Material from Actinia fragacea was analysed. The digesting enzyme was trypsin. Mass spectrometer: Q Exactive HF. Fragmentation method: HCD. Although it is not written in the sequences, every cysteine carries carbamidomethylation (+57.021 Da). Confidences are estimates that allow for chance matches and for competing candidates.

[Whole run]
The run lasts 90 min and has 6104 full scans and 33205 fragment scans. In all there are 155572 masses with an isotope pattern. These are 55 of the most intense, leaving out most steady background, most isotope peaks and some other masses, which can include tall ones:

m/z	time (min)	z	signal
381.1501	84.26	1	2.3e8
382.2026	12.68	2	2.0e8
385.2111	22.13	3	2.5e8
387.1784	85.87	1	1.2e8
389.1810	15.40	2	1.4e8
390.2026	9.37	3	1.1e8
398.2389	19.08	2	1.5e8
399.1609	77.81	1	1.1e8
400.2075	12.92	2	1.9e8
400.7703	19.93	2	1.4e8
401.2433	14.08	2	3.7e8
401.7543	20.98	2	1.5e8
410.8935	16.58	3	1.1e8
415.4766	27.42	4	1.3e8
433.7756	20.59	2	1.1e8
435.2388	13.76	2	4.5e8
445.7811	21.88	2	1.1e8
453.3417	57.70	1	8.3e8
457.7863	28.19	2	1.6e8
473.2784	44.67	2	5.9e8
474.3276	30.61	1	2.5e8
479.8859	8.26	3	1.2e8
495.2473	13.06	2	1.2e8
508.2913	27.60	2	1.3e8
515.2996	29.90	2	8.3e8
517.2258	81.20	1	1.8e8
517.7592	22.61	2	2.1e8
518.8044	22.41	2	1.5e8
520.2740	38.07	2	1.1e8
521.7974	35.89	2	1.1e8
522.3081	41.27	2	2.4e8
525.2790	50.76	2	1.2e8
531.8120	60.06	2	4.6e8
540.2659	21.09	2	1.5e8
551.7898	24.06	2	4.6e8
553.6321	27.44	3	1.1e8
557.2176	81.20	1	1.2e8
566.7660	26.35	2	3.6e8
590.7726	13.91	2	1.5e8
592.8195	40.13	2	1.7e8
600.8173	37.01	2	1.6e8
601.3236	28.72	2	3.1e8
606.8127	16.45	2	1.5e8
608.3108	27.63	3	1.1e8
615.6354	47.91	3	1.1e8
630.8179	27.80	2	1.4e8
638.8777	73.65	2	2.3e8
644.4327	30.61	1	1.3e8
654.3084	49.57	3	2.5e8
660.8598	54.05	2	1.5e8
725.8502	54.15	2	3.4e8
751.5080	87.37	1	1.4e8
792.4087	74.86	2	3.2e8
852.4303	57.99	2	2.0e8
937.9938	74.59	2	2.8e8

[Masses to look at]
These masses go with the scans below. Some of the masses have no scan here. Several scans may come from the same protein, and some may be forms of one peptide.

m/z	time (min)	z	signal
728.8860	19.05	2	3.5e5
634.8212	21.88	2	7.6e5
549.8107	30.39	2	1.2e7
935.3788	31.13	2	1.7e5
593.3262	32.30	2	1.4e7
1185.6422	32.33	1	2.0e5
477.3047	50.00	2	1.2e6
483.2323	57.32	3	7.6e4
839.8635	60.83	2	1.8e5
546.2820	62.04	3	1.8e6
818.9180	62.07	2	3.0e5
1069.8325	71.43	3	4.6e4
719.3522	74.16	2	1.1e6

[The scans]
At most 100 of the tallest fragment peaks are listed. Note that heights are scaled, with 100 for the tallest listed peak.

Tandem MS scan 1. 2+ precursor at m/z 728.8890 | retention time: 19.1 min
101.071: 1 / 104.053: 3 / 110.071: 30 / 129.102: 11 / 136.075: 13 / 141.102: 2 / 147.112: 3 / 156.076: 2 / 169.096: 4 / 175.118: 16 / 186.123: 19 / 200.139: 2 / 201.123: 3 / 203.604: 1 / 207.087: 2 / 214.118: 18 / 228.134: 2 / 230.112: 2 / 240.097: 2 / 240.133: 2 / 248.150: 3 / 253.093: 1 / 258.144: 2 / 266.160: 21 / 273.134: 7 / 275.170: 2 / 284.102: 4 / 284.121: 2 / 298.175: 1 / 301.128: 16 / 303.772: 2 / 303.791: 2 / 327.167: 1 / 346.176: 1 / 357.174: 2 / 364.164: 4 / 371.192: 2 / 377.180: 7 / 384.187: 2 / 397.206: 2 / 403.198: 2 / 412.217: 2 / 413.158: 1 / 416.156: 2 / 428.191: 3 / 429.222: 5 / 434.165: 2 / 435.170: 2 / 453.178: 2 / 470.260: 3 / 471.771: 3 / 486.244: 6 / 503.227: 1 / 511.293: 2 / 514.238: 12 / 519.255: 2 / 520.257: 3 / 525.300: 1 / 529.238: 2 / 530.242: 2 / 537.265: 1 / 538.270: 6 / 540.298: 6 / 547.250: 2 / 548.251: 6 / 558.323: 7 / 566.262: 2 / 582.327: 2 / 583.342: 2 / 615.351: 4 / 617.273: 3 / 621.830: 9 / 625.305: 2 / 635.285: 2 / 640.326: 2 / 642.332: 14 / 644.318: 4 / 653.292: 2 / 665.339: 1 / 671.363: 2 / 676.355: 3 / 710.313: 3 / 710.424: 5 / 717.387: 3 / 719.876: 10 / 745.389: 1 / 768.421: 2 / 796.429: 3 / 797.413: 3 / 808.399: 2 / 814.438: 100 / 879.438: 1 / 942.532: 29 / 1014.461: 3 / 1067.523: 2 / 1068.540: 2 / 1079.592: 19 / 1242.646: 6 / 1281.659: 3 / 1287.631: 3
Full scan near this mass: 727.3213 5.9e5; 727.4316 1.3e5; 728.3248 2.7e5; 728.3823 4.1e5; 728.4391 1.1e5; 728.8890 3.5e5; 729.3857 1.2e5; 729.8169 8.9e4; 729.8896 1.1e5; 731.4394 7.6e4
Fragment ions: y1+ +R (175.118), y6+ (717.387), y7+ +P (814.438), y8+ +K (942.532), y8++ (471.771), y9+ +H (1079.592), y9++ (540.298), y10+ +Y (1242.646), y10++ (621.830), y11++ +V (671.363), b2+ +NV (214.118), b3+ +Y (377.180), b4+ +H (514.238), b5+ +K (642.332), b11+ (1281.659), y7-H2O+ (796.429), y7-NH3+ (797.413), b5-NH3+ (625.305), b7-H2O+ (808.399), a2+ (186.123), a4+ (486.244), precursor-NH3++ (719.876), internal IN-CO (200.139), internal SI (201.123), internal IN (228.134), internal HK (266.160), internal YH-CO (273.134), internal PSI (298.175), internal YH (301.128), internal PSIN (412.217), internal YHK (429.222), internal PSINL (525.300), internal PSINLD (640.326), imm(H) (110.071), imm(Y) (136.075)
Peptide call: NVYHKPSINLDR at M+1
ID confidence: almost certain
Source protein: Large ribosomal subunit protein uL15 (LOC116293850, A0A6P8HX90, Actinia tenebrosa)

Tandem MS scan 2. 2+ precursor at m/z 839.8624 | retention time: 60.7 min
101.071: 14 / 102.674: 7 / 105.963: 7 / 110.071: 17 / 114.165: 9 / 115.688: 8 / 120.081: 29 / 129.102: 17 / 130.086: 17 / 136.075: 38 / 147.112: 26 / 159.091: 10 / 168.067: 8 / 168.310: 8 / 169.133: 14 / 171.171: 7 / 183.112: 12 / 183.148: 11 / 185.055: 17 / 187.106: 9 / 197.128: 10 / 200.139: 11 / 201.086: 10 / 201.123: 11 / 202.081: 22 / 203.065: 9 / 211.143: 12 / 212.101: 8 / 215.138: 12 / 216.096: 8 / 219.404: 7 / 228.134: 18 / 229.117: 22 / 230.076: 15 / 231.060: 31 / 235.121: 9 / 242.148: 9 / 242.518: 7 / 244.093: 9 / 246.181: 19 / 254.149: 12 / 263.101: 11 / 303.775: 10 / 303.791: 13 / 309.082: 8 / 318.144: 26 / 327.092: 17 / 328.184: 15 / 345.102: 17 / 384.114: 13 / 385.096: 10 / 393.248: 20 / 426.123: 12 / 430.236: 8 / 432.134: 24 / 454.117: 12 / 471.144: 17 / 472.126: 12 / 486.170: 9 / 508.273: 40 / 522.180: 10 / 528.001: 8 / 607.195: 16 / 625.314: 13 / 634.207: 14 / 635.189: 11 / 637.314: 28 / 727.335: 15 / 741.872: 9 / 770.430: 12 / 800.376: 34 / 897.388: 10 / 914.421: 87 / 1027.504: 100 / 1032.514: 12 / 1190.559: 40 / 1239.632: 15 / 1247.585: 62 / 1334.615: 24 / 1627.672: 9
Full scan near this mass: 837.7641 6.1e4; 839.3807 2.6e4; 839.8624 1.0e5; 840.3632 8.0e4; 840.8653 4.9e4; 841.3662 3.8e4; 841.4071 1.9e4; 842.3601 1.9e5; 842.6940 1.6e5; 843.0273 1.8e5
Fragment ions: y1+ +K (147.112), y2+ +V (246.181), y3+ +F (393.248), y4+ +D (508.273), y5+ +E (637.314), y6+ +Y (800.376), y7+ +N (914.421), y8+ +I (1027.504), y9+ +Y (1190.559), y10+ +G (1247.585), y11+ +S (1334.615), b2+ +DD (231.060), b3+ +N (345.102), b4+ +S (432.134), y1-H2O+ (129.102), y1-NH3+ (130.086), y7-NH3+ (897.388), b3-H2O+ (327.092), b5-H2O+ (471.144), b5-NH3+ (472.126), b6-H2O+ (634.207), b6-NH3+ (635.189), a2+ (203.065), internal IN-CO (200.139), internal NS (202.081), internal IN (228.134), internal DN (230.076), internal DF (263.101), internal NYED (522.180), imm(F) (120.081), imm(Y) (136.075)
Peptide call: DDNSGYINYEDFVK
ID confidence: almost certain
Source protein: Myosin-2 essential light chain-like (LOC116297489, A0A6P8I212, Actinia tenebrosa)

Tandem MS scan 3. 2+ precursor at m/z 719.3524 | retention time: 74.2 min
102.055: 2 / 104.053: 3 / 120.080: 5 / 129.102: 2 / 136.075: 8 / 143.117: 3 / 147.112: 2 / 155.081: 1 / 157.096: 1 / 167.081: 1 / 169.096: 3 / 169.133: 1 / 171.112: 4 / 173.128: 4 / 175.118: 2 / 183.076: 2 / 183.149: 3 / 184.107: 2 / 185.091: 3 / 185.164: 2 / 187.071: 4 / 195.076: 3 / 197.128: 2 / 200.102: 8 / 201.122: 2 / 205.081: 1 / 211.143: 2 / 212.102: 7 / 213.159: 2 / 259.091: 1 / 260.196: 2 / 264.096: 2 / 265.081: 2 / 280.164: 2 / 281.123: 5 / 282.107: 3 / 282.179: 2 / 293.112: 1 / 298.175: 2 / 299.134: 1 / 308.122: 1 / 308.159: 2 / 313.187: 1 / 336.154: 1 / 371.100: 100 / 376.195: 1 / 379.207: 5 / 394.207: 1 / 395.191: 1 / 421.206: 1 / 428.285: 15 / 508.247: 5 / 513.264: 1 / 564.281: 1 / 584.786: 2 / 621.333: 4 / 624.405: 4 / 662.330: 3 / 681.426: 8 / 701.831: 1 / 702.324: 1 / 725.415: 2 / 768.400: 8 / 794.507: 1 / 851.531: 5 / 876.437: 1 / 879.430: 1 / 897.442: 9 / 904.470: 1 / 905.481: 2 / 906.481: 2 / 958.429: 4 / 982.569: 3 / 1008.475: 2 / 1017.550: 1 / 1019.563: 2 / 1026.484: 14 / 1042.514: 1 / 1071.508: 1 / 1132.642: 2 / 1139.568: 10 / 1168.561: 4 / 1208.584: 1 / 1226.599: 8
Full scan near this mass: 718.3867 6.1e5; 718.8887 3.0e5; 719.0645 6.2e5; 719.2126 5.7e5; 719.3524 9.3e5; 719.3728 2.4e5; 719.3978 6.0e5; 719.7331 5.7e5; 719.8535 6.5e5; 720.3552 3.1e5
Fragment ions: y1+ +R (175.118), y3+ +GF (379.207), y4+ +E (508.247), y5+ +I (621.333), y6+ +F (768.400), y7+ +E (897.442), y8+ +E (1026.484), y9+ +L (1139.568), y10+ +S (1226.599), y11++ +P (662.330), b2+ +NP (212.102), b3+ +S (299.134), y7-H2O+ (879.430), y8-H2O+ (1008.475), y10-H2O+ (1208.584), b2-NH3+ (195.076), b3-H2O+ (281.123), b3-NH3+ (282.107), b4-H2O+ (394.207), b4-NH3+ (395.191), a2+ (184.107), internal PSL-H2O (280.164), internal PSL (298.175), imm(E) (102.055), imm(F) (120.080)
Peptide call: NPSLEEFIEGFR
ID confidence: almost certain
Source protein: Myosin-2 essential light chain-like (LOC116297489, A0A6P8I212, Actinia tenebrosa)

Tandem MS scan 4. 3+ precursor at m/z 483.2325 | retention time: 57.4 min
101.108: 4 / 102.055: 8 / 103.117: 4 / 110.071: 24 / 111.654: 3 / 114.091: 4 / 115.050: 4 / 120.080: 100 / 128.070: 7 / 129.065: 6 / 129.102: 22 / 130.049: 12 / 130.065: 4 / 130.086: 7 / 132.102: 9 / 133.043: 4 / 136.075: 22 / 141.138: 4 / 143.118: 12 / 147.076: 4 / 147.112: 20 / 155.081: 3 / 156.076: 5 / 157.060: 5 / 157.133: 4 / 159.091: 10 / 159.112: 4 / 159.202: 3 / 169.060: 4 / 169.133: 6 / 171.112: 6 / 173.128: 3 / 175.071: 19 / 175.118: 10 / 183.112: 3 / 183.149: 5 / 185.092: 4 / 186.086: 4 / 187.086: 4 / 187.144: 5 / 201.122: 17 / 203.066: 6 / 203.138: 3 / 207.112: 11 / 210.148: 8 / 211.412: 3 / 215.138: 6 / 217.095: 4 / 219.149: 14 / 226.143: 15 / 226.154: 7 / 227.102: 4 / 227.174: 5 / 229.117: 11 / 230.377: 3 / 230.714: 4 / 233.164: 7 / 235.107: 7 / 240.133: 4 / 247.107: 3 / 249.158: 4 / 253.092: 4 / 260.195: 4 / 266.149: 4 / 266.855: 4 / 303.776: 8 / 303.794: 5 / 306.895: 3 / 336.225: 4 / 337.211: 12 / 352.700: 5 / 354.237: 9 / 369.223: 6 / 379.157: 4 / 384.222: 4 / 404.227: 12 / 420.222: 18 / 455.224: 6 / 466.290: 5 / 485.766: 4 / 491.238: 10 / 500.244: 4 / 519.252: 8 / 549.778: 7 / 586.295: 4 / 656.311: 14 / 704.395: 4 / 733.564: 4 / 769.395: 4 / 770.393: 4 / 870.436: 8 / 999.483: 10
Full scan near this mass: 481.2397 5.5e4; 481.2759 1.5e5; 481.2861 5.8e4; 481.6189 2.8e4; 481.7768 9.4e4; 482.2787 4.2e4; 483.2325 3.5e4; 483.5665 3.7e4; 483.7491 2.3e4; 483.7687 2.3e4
Fragment ions: y1+ +K (147.112), y3+ +WA (404.227), y4+ +D (519.252), y5+ +H (656.311), y6+ +L (769.395), y7+ +T (870.436), y8+ +E (999.483), y8++ (500.244), y9++ +V (549.778), b2+ +DS (203.066), y1-H2O+ (129.102), y1-NH3+ (130.086), y2-NH3+ (201.122), y8-H2O++ (491.238), a2+ (175.071), imm(K) (101.108), imm(E) (102.055), imm(H) (110.071), imm(F) (120.080), imm(W) (159.091)
Peptide call: DSFVETLHDWAK
ID confidence: almost certain
Source protein: Acetyl-CoA carboxylase-like (LOC116308041, A0A6P8J2P2, Actinia tenebrosa)

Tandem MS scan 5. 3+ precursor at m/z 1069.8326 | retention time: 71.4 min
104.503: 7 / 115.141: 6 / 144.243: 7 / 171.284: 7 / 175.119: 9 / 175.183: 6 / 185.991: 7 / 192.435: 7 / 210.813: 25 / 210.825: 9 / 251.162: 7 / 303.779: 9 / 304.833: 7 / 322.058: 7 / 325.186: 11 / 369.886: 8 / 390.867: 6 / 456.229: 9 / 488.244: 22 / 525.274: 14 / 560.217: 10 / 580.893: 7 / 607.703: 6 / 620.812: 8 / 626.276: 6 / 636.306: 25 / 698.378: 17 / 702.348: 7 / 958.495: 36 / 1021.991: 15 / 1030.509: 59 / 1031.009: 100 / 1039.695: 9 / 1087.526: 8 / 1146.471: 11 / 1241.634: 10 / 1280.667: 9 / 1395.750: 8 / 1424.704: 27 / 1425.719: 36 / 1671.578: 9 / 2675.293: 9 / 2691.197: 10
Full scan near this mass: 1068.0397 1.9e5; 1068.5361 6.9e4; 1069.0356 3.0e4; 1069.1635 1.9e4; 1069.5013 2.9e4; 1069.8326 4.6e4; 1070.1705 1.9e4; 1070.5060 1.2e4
Fragment ions: y1+ +R (175.119), y4+ +PTD (488.244), y6+ +PL (698.378), y8+ +PY (958.495), y11++ +PGQ (620.812), y13+ +PS (1424.704), y19++ (1030.509), b5+ (560.217), b10+ (1146.471), y19-NH3++ (1021.991), y20-NH3++ (1087.526), internal PLN (325.186), internal PLNM (456.229), internal PPANQQ (636.306), y19++ isotope (1031.009), y13+ isotope (1425.719)
Peptide call: TDDIDPLNMMPPANQQPSPGQPYPLPTDR at M+2
ID confidence: more likely than not
Not ruled out: TDDIDPLNMMPPAN[+0.9840]QQPSPGQPYPLPTDR at M+1 (less likely)
The extra dalton could be deamidation or an isotope peak.
Source protein: Holocytochrome c-type synthase (LOC116294849, A0A6P8HT30, Actinia tenebrosa)

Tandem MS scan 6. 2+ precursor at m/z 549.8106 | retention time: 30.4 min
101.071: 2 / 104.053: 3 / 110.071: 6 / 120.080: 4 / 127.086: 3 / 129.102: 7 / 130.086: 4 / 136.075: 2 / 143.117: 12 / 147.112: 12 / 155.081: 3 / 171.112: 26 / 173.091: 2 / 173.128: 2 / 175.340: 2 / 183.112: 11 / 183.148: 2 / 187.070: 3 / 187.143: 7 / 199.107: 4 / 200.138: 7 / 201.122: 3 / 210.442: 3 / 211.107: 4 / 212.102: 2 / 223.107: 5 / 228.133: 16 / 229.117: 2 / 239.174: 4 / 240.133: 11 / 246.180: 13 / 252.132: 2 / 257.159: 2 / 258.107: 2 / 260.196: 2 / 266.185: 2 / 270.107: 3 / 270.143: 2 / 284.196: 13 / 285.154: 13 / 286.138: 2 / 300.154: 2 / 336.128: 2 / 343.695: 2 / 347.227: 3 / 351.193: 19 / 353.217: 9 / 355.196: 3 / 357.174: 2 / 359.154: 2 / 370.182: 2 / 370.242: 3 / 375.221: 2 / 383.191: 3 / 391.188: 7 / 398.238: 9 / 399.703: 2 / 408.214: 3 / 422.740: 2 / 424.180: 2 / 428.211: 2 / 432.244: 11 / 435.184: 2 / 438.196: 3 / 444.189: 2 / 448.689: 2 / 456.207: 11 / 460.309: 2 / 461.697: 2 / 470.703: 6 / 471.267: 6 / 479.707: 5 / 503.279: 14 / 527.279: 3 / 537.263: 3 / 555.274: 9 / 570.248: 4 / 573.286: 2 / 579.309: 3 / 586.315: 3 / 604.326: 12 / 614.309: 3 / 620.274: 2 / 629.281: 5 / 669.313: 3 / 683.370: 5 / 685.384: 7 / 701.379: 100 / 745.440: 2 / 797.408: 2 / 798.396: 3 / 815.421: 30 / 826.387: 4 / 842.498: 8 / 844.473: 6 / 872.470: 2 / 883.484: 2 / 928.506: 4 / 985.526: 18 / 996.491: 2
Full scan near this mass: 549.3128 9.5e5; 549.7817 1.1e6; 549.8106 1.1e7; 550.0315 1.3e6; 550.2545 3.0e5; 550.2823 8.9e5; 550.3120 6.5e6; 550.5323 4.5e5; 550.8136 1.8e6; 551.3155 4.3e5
Fragment ions: y1+ +K (147.112), y2+ +V (246.180), y3+ +E (375.221), y4+ +G (432.244), y5+ +A (503.279), y6+ +T (604.326), y7+ +P (701.379), y7++ (351.193), y8+ +N (815.421), y8++ (408.214), y9+ +L (928.506), y10+ +G (985.526), b2+ +LG (171.112), b3+ +L (284.196), b4+ +N (398.238), y1-H2O+ (129.102), y1-NH3+ (130.086), y6-H2O+ (586.315), y7-H2O+ (683.370), y8-H2O+ (797.408), y8-NH3+ (798.396), y8-NH3++ (399.703), b3-H2O+ (266.185), b6-NH3+ (579.309), a2+ (143.117), a4+ (370.242), internal TA-H2O (155.081), internal TA (173.091), internal GE (187.070), internal PT (199.107), internal LN-CO (200.138), internal EV-CO (201.122), internal EV-H2O (211.107), internal NP (212.102), internal LN (228.133), internal EV (229.117), internal PTA-H2O (252.132), internal AGE (258.107), internal PTA (270.143), internal GLN (285.154), internal GEV (286.138), internal AGEV (357.174), internal TAGE (359.154), internal PTAGE (456.207), internal PTAGEV (555.274)
Peptide call: LGLNPTAGEVK
ID confidence: almost certain
Source protein: Myosin-2 essential light chain-like (LOC116297489, A0A6P8I212, Actinia tenebrosa)

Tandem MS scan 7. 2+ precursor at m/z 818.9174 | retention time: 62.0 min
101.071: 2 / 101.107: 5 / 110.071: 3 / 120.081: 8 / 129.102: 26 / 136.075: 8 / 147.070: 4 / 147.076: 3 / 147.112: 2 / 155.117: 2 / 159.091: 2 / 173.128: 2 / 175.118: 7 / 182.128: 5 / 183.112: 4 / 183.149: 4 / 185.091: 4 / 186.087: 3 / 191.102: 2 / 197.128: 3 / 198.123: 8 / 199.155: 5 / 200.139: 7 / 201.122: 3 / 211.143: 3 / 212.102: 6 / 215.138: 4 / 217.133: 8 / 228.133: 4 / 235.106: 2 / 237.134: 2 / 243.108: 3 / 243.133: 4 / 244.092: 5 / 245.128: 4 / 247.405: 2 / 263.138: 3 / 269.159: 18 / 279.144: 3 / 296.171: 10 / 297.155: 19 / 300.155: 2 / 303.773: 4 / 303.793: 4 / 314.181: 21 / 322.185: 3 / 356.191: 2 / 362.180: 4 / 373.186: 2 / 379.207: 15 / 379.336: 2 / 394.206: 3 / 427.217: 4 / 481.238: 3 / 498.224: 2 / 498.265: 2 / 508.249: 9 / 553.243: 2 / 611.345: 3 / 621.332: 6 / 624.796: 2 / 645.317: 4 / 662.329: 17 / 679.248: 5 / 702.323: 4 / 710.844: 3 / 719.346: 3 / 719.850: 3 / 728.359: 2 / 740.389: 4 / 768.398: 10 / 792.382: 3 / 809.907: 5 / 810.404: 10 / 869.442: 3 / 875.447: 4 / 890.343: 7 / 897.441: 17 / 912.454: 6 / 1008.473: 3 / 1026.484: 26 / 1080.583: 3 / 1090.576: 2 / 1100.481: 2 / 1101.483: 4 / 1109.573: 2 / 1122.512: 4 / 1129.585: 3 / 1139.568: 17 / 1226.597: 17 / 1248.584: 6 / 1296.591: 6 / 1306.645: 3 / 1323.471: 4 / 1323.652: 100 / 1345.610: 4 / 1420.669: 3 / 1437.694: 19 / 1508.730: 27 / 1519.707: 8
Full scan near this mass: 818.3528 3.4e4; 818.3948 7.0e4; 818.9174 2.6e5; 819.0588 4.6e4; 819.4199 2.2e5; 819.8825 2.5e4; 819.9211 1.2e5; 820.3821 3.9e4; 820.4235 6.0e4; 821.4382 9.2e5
Relative to scan 3, the neutral mass is about 199.13 Da heavier. The peaks in common include scan 3's y4+, y5+, y6+, y7+, y8+, y9+, y10+ and y11++. Moved by the same mass: scan 3's b3+ to 498.265 (b5+ here).
Fragment ions: y1+ +R (175.118), y2+ +F (322.185), y3+ +G (379.207), y4+ +E (508.249), y5+ +I (621.332), y6+ +F (768.398), y7+ +E (897.441), y8+ +E (1026.484), y9+ +L (1139.568), y10+ +S (1226.597), y11+ +P (1323.652), y11++ (662.329), y12+ +N (1437.694), y12++ (719.346), y13+ +A (1508.730), b2+ +KA (200.139), b3+ +N (314.181), b5+ +PS (498.265), b6+ +L (611.345), b7+ +E (740.389), b10+ +EFI (1129.585), y3-NH3+ (362.180), y8-H2O+ (1008.473), y12-NH3+ (1420.669), b2-H2O+ (182.128), b2-NH3+ (183.112), b3-H2O+ (296.171), b3-NH3+ (297.155), b4-NH3+ (394.206), b5-NH3+ (481.238), a1+ (101.107), precursor-H2O++ (809.907), precursor-NH3++ (810.404), internal SL-CO (173.128), internal PS (185.091), internal AN (186.087), internal SL (201.122), internal NP (212.102), internal LE-CO (215.138), internal LE (243.133), internal IEG (300.155), internal PSLE (427.217), imm(F) (120.081), y12++ isotope (719.850)
Peptide call: KANPSLEEFIEGFR
ID confidence: almost certain
Source protein: Myosin-2 essential light chain-like (LOC116297489, A0A6P8I212, Actinia tenebrosa)

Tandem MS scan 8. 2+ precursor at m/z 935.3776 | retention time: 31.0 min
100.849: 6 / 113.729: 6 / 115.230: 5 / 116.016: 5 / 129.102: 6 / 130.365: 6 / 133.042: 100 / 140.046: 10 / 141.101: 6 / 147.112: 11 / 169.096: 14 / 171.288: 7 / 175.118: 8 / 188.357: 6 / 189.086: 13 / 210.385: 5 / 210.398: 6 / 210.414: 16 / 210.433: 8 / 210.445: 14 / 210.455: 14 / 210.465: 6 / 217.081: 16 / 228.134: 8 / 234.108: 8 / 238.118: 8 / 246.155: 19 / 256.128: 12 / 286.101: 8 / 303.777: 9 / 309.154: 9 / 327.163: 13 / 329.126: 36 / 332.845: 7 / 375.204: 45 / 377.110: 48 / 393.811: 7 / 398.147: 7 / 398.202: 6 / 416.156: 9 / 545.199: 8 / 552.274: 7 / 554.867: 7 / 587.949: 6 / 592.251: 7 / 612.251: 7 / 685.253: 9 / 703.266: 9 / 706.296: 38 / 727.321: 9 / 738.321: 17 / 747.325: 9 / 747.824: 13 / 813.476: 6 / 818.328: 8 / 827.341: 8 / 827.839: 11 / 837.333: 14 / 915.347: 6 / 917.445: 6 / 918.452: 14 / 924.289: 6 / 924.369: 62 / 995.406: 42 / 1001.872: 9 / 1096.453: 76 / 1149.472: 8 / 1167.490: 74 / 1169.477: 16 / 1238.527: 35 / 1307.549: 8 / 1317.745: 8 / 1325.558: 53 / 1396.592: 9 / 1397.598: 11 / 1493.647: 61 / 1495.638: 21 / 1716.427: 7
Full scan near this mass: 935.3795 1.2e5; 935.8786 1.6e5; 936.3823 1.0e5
Fragment ions: y1+ +K (147.112), y3+ +PM (375.204), y5+ +GC (592.251), y7+ +GG (706.296), y8+ +M (837.333), y9+ +S (924.369), y10+ +A (995.406), y11+ +T (1096.453), y12+ +A (1167.490), y13+ +A (1238.527), y14+ +S (1325.558), y15+ +A (1396.592), y16+ +P (1493.647), y16++ (747.325), y17++ +C (827.341), b2+ +SE (217.081), b3+ +C (377.110), b5+ +PA (545.199), b7+ +SA (703.266), y1-H2O+ (129.102), y12-H2O+ (1149.472), y14-H2O+ (1307.549), y16-H2O++ (738.321), b7-H2O+ (685.253), a2+ (189.086), internal PA-CO (141.101), internal PA (169.096), internal PAS-H2O (238.118), internal PAS (256.128), internal PASA (327.163), internal CPA (329.126), internal PASAA (398.202), internal CPAS (416.156), imm(C(cam)) (133.042), y16++ isotope (747.824), y17++ isotope (827.839), y15+ isotope (1397.598)
Peptide call: SECPASAATASMGGGCPMK
ID confidence: almost certain
Source protein: Holocytochrome c-type synthase (LOC116294849, A0A6P8HT30, Actinia tenebrosa)

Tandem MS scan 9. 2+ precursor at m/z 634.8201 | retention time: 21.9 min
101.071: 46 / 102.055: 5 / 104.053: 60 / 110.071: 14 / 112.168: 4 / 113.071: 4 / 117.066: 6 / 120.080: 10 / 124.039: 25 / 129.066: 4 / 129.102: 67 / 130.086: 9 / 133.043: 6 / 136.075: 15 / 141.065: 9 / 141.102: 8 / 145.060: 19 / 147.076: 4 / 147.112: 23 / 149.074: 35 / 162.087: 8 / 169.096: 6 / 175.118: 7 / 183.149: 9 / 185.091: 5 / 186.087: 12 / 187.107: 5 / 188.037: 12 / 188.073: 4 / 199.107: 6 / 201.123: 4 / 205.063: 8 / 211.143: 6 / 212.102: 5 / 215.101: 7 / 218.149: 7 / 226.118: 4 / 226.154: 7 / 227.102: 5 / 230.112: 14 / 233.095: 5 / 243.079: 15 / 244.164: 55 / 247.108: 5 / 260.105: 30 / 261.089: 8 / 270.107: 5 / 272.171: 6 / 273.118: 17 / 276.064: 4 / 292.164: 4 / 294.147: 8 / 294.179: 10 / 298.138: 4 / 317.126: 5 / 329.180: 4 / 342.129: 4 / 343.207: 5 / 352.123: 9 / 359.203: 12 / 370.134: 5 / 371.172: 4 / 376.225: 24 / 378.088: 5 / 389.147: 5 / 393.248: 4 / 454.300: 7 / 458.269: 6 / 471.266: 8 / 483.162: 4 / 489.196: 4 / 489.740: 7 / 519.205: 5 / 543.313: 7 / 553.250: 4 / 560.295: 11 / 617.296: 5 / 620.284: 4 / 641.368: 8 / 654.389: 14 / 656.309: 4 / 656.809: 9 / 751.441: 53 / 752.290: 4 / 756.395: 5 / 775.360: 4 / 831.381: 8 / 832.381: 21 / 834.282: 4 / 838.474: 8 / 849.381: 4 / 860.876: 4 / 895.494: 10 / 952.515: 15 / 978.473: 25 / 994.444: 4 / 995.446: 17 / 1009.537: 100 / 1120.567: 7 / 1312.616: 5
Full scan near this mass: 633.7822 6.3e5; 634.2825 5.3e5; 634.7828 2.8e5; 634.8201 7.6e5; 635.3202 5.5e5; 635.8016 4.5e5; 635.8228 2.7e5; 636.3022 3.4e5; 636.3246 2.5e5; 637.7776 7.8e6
Fragment ions: y1+ +R (175.118), y2+ +P (272.171), y3+ +S (359.203), y4+ +V (458.269), y6+ +PV (654.389), y7+ +P (751.441), y7++ (376.225), y8+ +S (838.474), y9+ +G (895.494), y10+ +G (952.515), y11+ +G (1009.537), b2+ +MQ (260.105), b3+ +G (317.126), y12-NH3+ (1120.567), y12-H2O++ (560.295), b2-NH3+ (243.079), internal PPV (294.179), internal PPVV (393.248), imm(Q) (101.071), imm(M) (104.053)
Peptide call: MQGGGSPPVVSPR
ID confidence: almost certain
Source protein: KH domain-containing, RNA-binding, signal transduction-associated protein 2-like isoform X1 (LOC116292631, A0A6P8HJ11, Actinia tenebrosa)

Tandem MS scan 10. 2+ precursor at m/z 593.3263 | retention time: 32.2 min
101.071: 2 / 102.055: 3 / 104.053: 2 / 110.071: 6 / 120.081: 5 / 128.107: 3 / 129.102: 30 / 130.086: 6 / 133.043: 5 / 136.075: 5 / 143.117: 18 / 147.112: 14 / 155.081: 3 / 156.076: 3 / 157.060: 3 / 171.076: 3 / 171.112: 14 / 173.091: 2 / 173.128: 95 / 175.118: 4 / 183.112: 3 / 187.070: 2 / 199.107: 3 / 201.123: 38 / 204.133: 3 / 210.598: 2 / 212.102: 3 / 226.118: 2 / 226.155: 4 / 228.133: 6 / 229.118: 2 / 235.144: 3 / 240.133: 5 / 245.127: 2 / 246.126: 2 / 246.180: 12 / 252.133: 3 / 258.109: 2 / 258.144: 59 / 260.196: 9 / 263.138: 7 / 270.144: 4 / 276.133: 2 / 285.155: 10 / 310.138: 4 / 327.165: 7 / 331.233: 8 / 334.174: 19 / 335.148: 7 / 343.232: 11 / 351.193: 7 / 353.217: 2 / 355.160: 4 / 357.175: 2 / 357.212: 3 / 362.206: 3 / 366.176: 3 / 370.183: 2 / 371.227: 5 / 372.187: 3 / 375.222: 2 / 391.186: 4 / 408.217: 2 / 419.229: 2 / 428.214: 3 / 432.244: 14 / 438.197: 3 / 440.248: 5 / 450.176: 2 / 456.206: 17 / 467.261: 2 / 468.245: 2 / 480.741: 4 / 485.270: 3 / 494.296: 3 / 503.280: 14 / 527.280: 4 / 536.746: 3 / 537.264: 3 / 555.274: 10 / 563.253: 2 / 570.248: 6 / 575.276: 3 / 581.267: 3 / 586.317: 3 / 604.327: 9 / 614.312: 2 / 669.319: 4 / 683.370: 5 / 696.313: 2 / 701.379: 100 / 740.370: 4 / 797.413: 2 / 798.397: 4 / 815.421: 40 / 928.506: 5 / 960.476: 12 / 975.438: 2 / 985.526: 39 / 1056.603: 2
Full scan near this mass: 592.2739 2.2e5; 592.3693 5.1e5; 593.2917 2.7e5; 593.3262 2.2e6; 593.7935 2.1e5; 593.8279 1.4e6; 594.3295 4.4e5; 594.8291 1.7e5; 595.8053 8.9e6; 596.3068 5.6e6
Against scan 6, this peptide measures about 87.03 Da heavier. The peaks in common include that scan's y5+, y6+, y7+, y7++, y8+, y8++, y9+ and y10+. Shifted by that mass: scan 6's b2+ to 258.144 (b3+ here), b3+ to 371.227 (b4+ here), b4+ to 485.270 (b5+ here).
Fragment ions: y1+ +K (147.112), y2+ +V (246.180), y3+ +E (375.222), y4+ +G (432.244), y5+ +A (503.280), y6+ +T (604.327), y7+ +P (701.379), y7++ (351.193), y8+ +N (815.421), y8++ (408.217), y9+ +L (928.506), y10+ +G (985.526), b2+ +SL (201.123), b3+ +G (258.144), b4+ +L (371.227), b5+ +N (485.270), b7+ +PT (683.370), y1-H2O+ (129.102), y1-NH3+ (130.086), y3-H2O+ (357.212), y6-H2O+ (586.317), y8-H2O+ (797.413), y8-NH3+ (798.397), b2-H2O+ (183.112), b3-H2O+ (240.133), b4-H2O+ (353.217), b5-H2O+ (467.261), b5-NH3+ (468.245), a2+ (173.128), a4+ (343.232), internal LG-CO (143.117), internal TA-H2O (155.081), internal LG (171.112), internal TA (173.091), internal GE (187.070), internal PT (199.107), internal NP (212.102), internal LN (228.133), internal EV (229.118), internal PTA-H2O (252.133), internal AGE (258.109), internal PTA (270.144), internal GLN (285.155), internal PTAG (327.165), internal AGEV (357.175), internal PTAGE (456.206), internal PTAGEV (555.274), imm(E) (102.055)
Peptide call: SLGLNPTAGEVK
ID confidence: almost certain
Source protein: Myosin-2 essential light chain-like (LOC116297489, A0A6P8I212, Actinia tenebrosa)

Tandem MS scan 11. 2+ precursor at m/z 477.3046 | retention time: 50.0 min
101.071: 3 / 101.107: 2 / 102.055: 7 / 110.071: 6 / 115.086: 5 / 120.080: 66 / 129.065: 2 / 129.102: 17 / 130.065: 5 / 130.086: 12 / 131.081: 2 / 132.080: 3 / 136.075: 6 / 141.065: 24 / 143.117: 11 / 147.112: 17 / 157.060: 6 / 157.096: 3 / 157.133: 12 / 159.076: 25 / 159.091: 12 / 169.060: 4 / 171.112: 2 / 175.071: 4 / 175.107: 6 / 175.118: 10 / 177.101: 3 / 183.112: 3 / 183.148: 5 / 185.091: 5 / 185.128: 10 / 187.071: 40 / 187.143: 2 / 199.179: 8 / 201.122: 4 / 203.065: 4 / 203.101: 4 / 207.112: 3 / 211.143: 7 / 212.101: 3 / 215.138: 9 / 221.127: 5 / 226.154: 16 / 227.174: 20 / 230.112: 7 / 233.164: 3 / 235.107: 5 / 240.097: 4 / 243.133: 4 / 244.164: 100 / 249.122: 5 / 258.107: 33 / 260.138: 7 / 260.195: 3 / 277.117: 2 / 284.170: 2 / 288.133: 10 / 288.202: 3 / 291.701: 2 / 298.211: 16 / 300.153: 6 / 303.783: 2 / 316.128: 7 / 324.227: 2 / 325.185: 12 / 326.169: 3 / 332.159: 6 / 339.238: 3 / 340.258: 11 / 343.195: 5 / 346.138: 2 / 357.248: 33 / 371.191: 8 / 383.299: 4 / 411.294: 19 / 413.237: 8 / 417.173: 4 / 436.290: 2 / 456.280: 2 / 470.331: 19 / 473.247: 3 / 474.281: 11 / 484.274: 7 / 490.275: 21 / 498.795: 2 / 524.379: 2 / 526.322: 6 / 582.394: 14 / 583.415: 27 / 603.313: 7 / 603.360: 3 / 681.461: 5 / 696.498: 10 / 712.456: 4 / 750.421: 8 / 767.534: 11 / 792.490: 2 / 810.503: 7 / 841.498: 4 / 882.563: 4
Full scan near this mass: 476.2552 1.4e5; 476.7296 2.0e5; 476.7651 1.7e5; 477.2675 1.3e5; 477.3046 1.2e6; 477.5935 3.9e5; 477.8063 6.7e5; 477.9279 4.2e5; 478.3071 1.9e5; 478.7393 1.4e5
Fragment ions: y1+ +K (147.112), y2+ +I (260.195), y4+ +PL (470.331), y5+ +L (583.415), y6+ +L (696.498), b2+ +EQ (258.107), b3+ +L (371.191), b4+ +L (484.274), y1-H2O+ (129.102), y1-NH3+ (130.086), b2-H2O+ (240.097), a1+ (102.055), a2+ (230.112), a3+ (343.195), a4+ (456.280), imm(Q) (101.071), imm(K) (101.107)
Peptide call: EQLLPLIK
ID confidence: about even
Not ruled out: EQLLLPIK (less likely)
Two adjacent residues could be the other way round.
Source protein: E3 ubiquitin-protein ligase listerin (LOC116304539, A0A6P8IVK5, Actinia tenebrosa), if the peptide is right
Likely interfering peptide: EGFTWEVPKPLK (3+), giving b2+ (187.071), y3+ (357.248), y5+ (582.394), y6+ (681.461), y7+ (810.503)

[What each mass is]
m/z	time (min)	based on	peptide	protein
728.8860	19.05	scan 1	NVYHKPSINLDR at M+1	Large ribosomal subunit protein uL15 (A0A6P8HX90)
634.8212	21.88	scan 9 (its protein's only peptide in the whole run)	MQGGGSPPVVSPR	KH domain-containing, RNA-binding, signal transduction-associated protein 2-like isoform X1 (A0A6P8HJ11) (rests on one peptide)
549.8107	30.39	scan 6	LGLNPTAGEVK	Myosin-2 essential light chain-like (A0A6P8I212)
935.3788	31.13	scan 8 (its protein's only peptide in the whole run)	SECPASAATASMGGGCPMK	Holocytochrome c-type synthase (A0A6P8HT30) (rests on one peptide)
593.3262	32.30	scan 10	SLGLNPTAGEVK	Myosin-2 essential light chain-like (A0A6P8I212)
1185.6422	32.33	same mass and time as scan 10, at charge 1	SLGLNPTAGEVK	Myosin-2 essential light chain-like (A0A6P8I212)
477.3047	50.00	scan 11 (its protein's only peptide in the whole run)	EQLLPLIK (uncertain)	E3 ubiquitin-protein ligase listerin (A0A6P8IVK5), if the peptide is right (rests on one peptide)
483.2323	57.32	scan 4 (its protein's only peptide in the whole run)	DSFVETLHDWAK	Acetyl-CoA carboxylase-like (A0A6P8J2P2) (rests on one peptide)
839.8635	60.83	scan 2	DDNSGYINYEDFVK	Myosin-2 essential light chain-like (A0A6P8I212)
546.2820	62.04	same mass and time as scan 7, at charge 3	KANPSLEEFIEGFR	Myosin-2 essential light chain-like (A0A6P8I212)
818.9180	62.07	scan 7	KANPSLEEFIEGFR	Myosin-2 essential light chain-like (A0A6P8I212)
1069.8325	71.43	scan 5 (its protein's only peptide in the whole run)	TDDIDPLNMMPPANQQPSPGQPYPLPTDR at M+2 (uncertain)	Holocytochrome c-type synthase (A0A6P8HT30) (rests on one peptide)
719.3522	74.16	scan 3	NPSLEEFIEGFR	Myosin-2 essential light chain-like (A0A6P8I212)

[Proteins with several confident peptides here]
- Scans 2, 3, 6, 7 and 10: 5 peptides of Myosin-2 essential light chain-like (LOC116297489, A0A6P8I212, Actinia tenebrosa). These scans cover residues 38-49, 76-89 and 128-141 of its 146 residues.
- Scans 5 and 8: 2 peptides of Holocytochrome c-type synthase (LOC116294849, A0A6P8HT30, Actinia tenebrosa). These scans cover residues 49-67 and 69-97 of its 285 residues.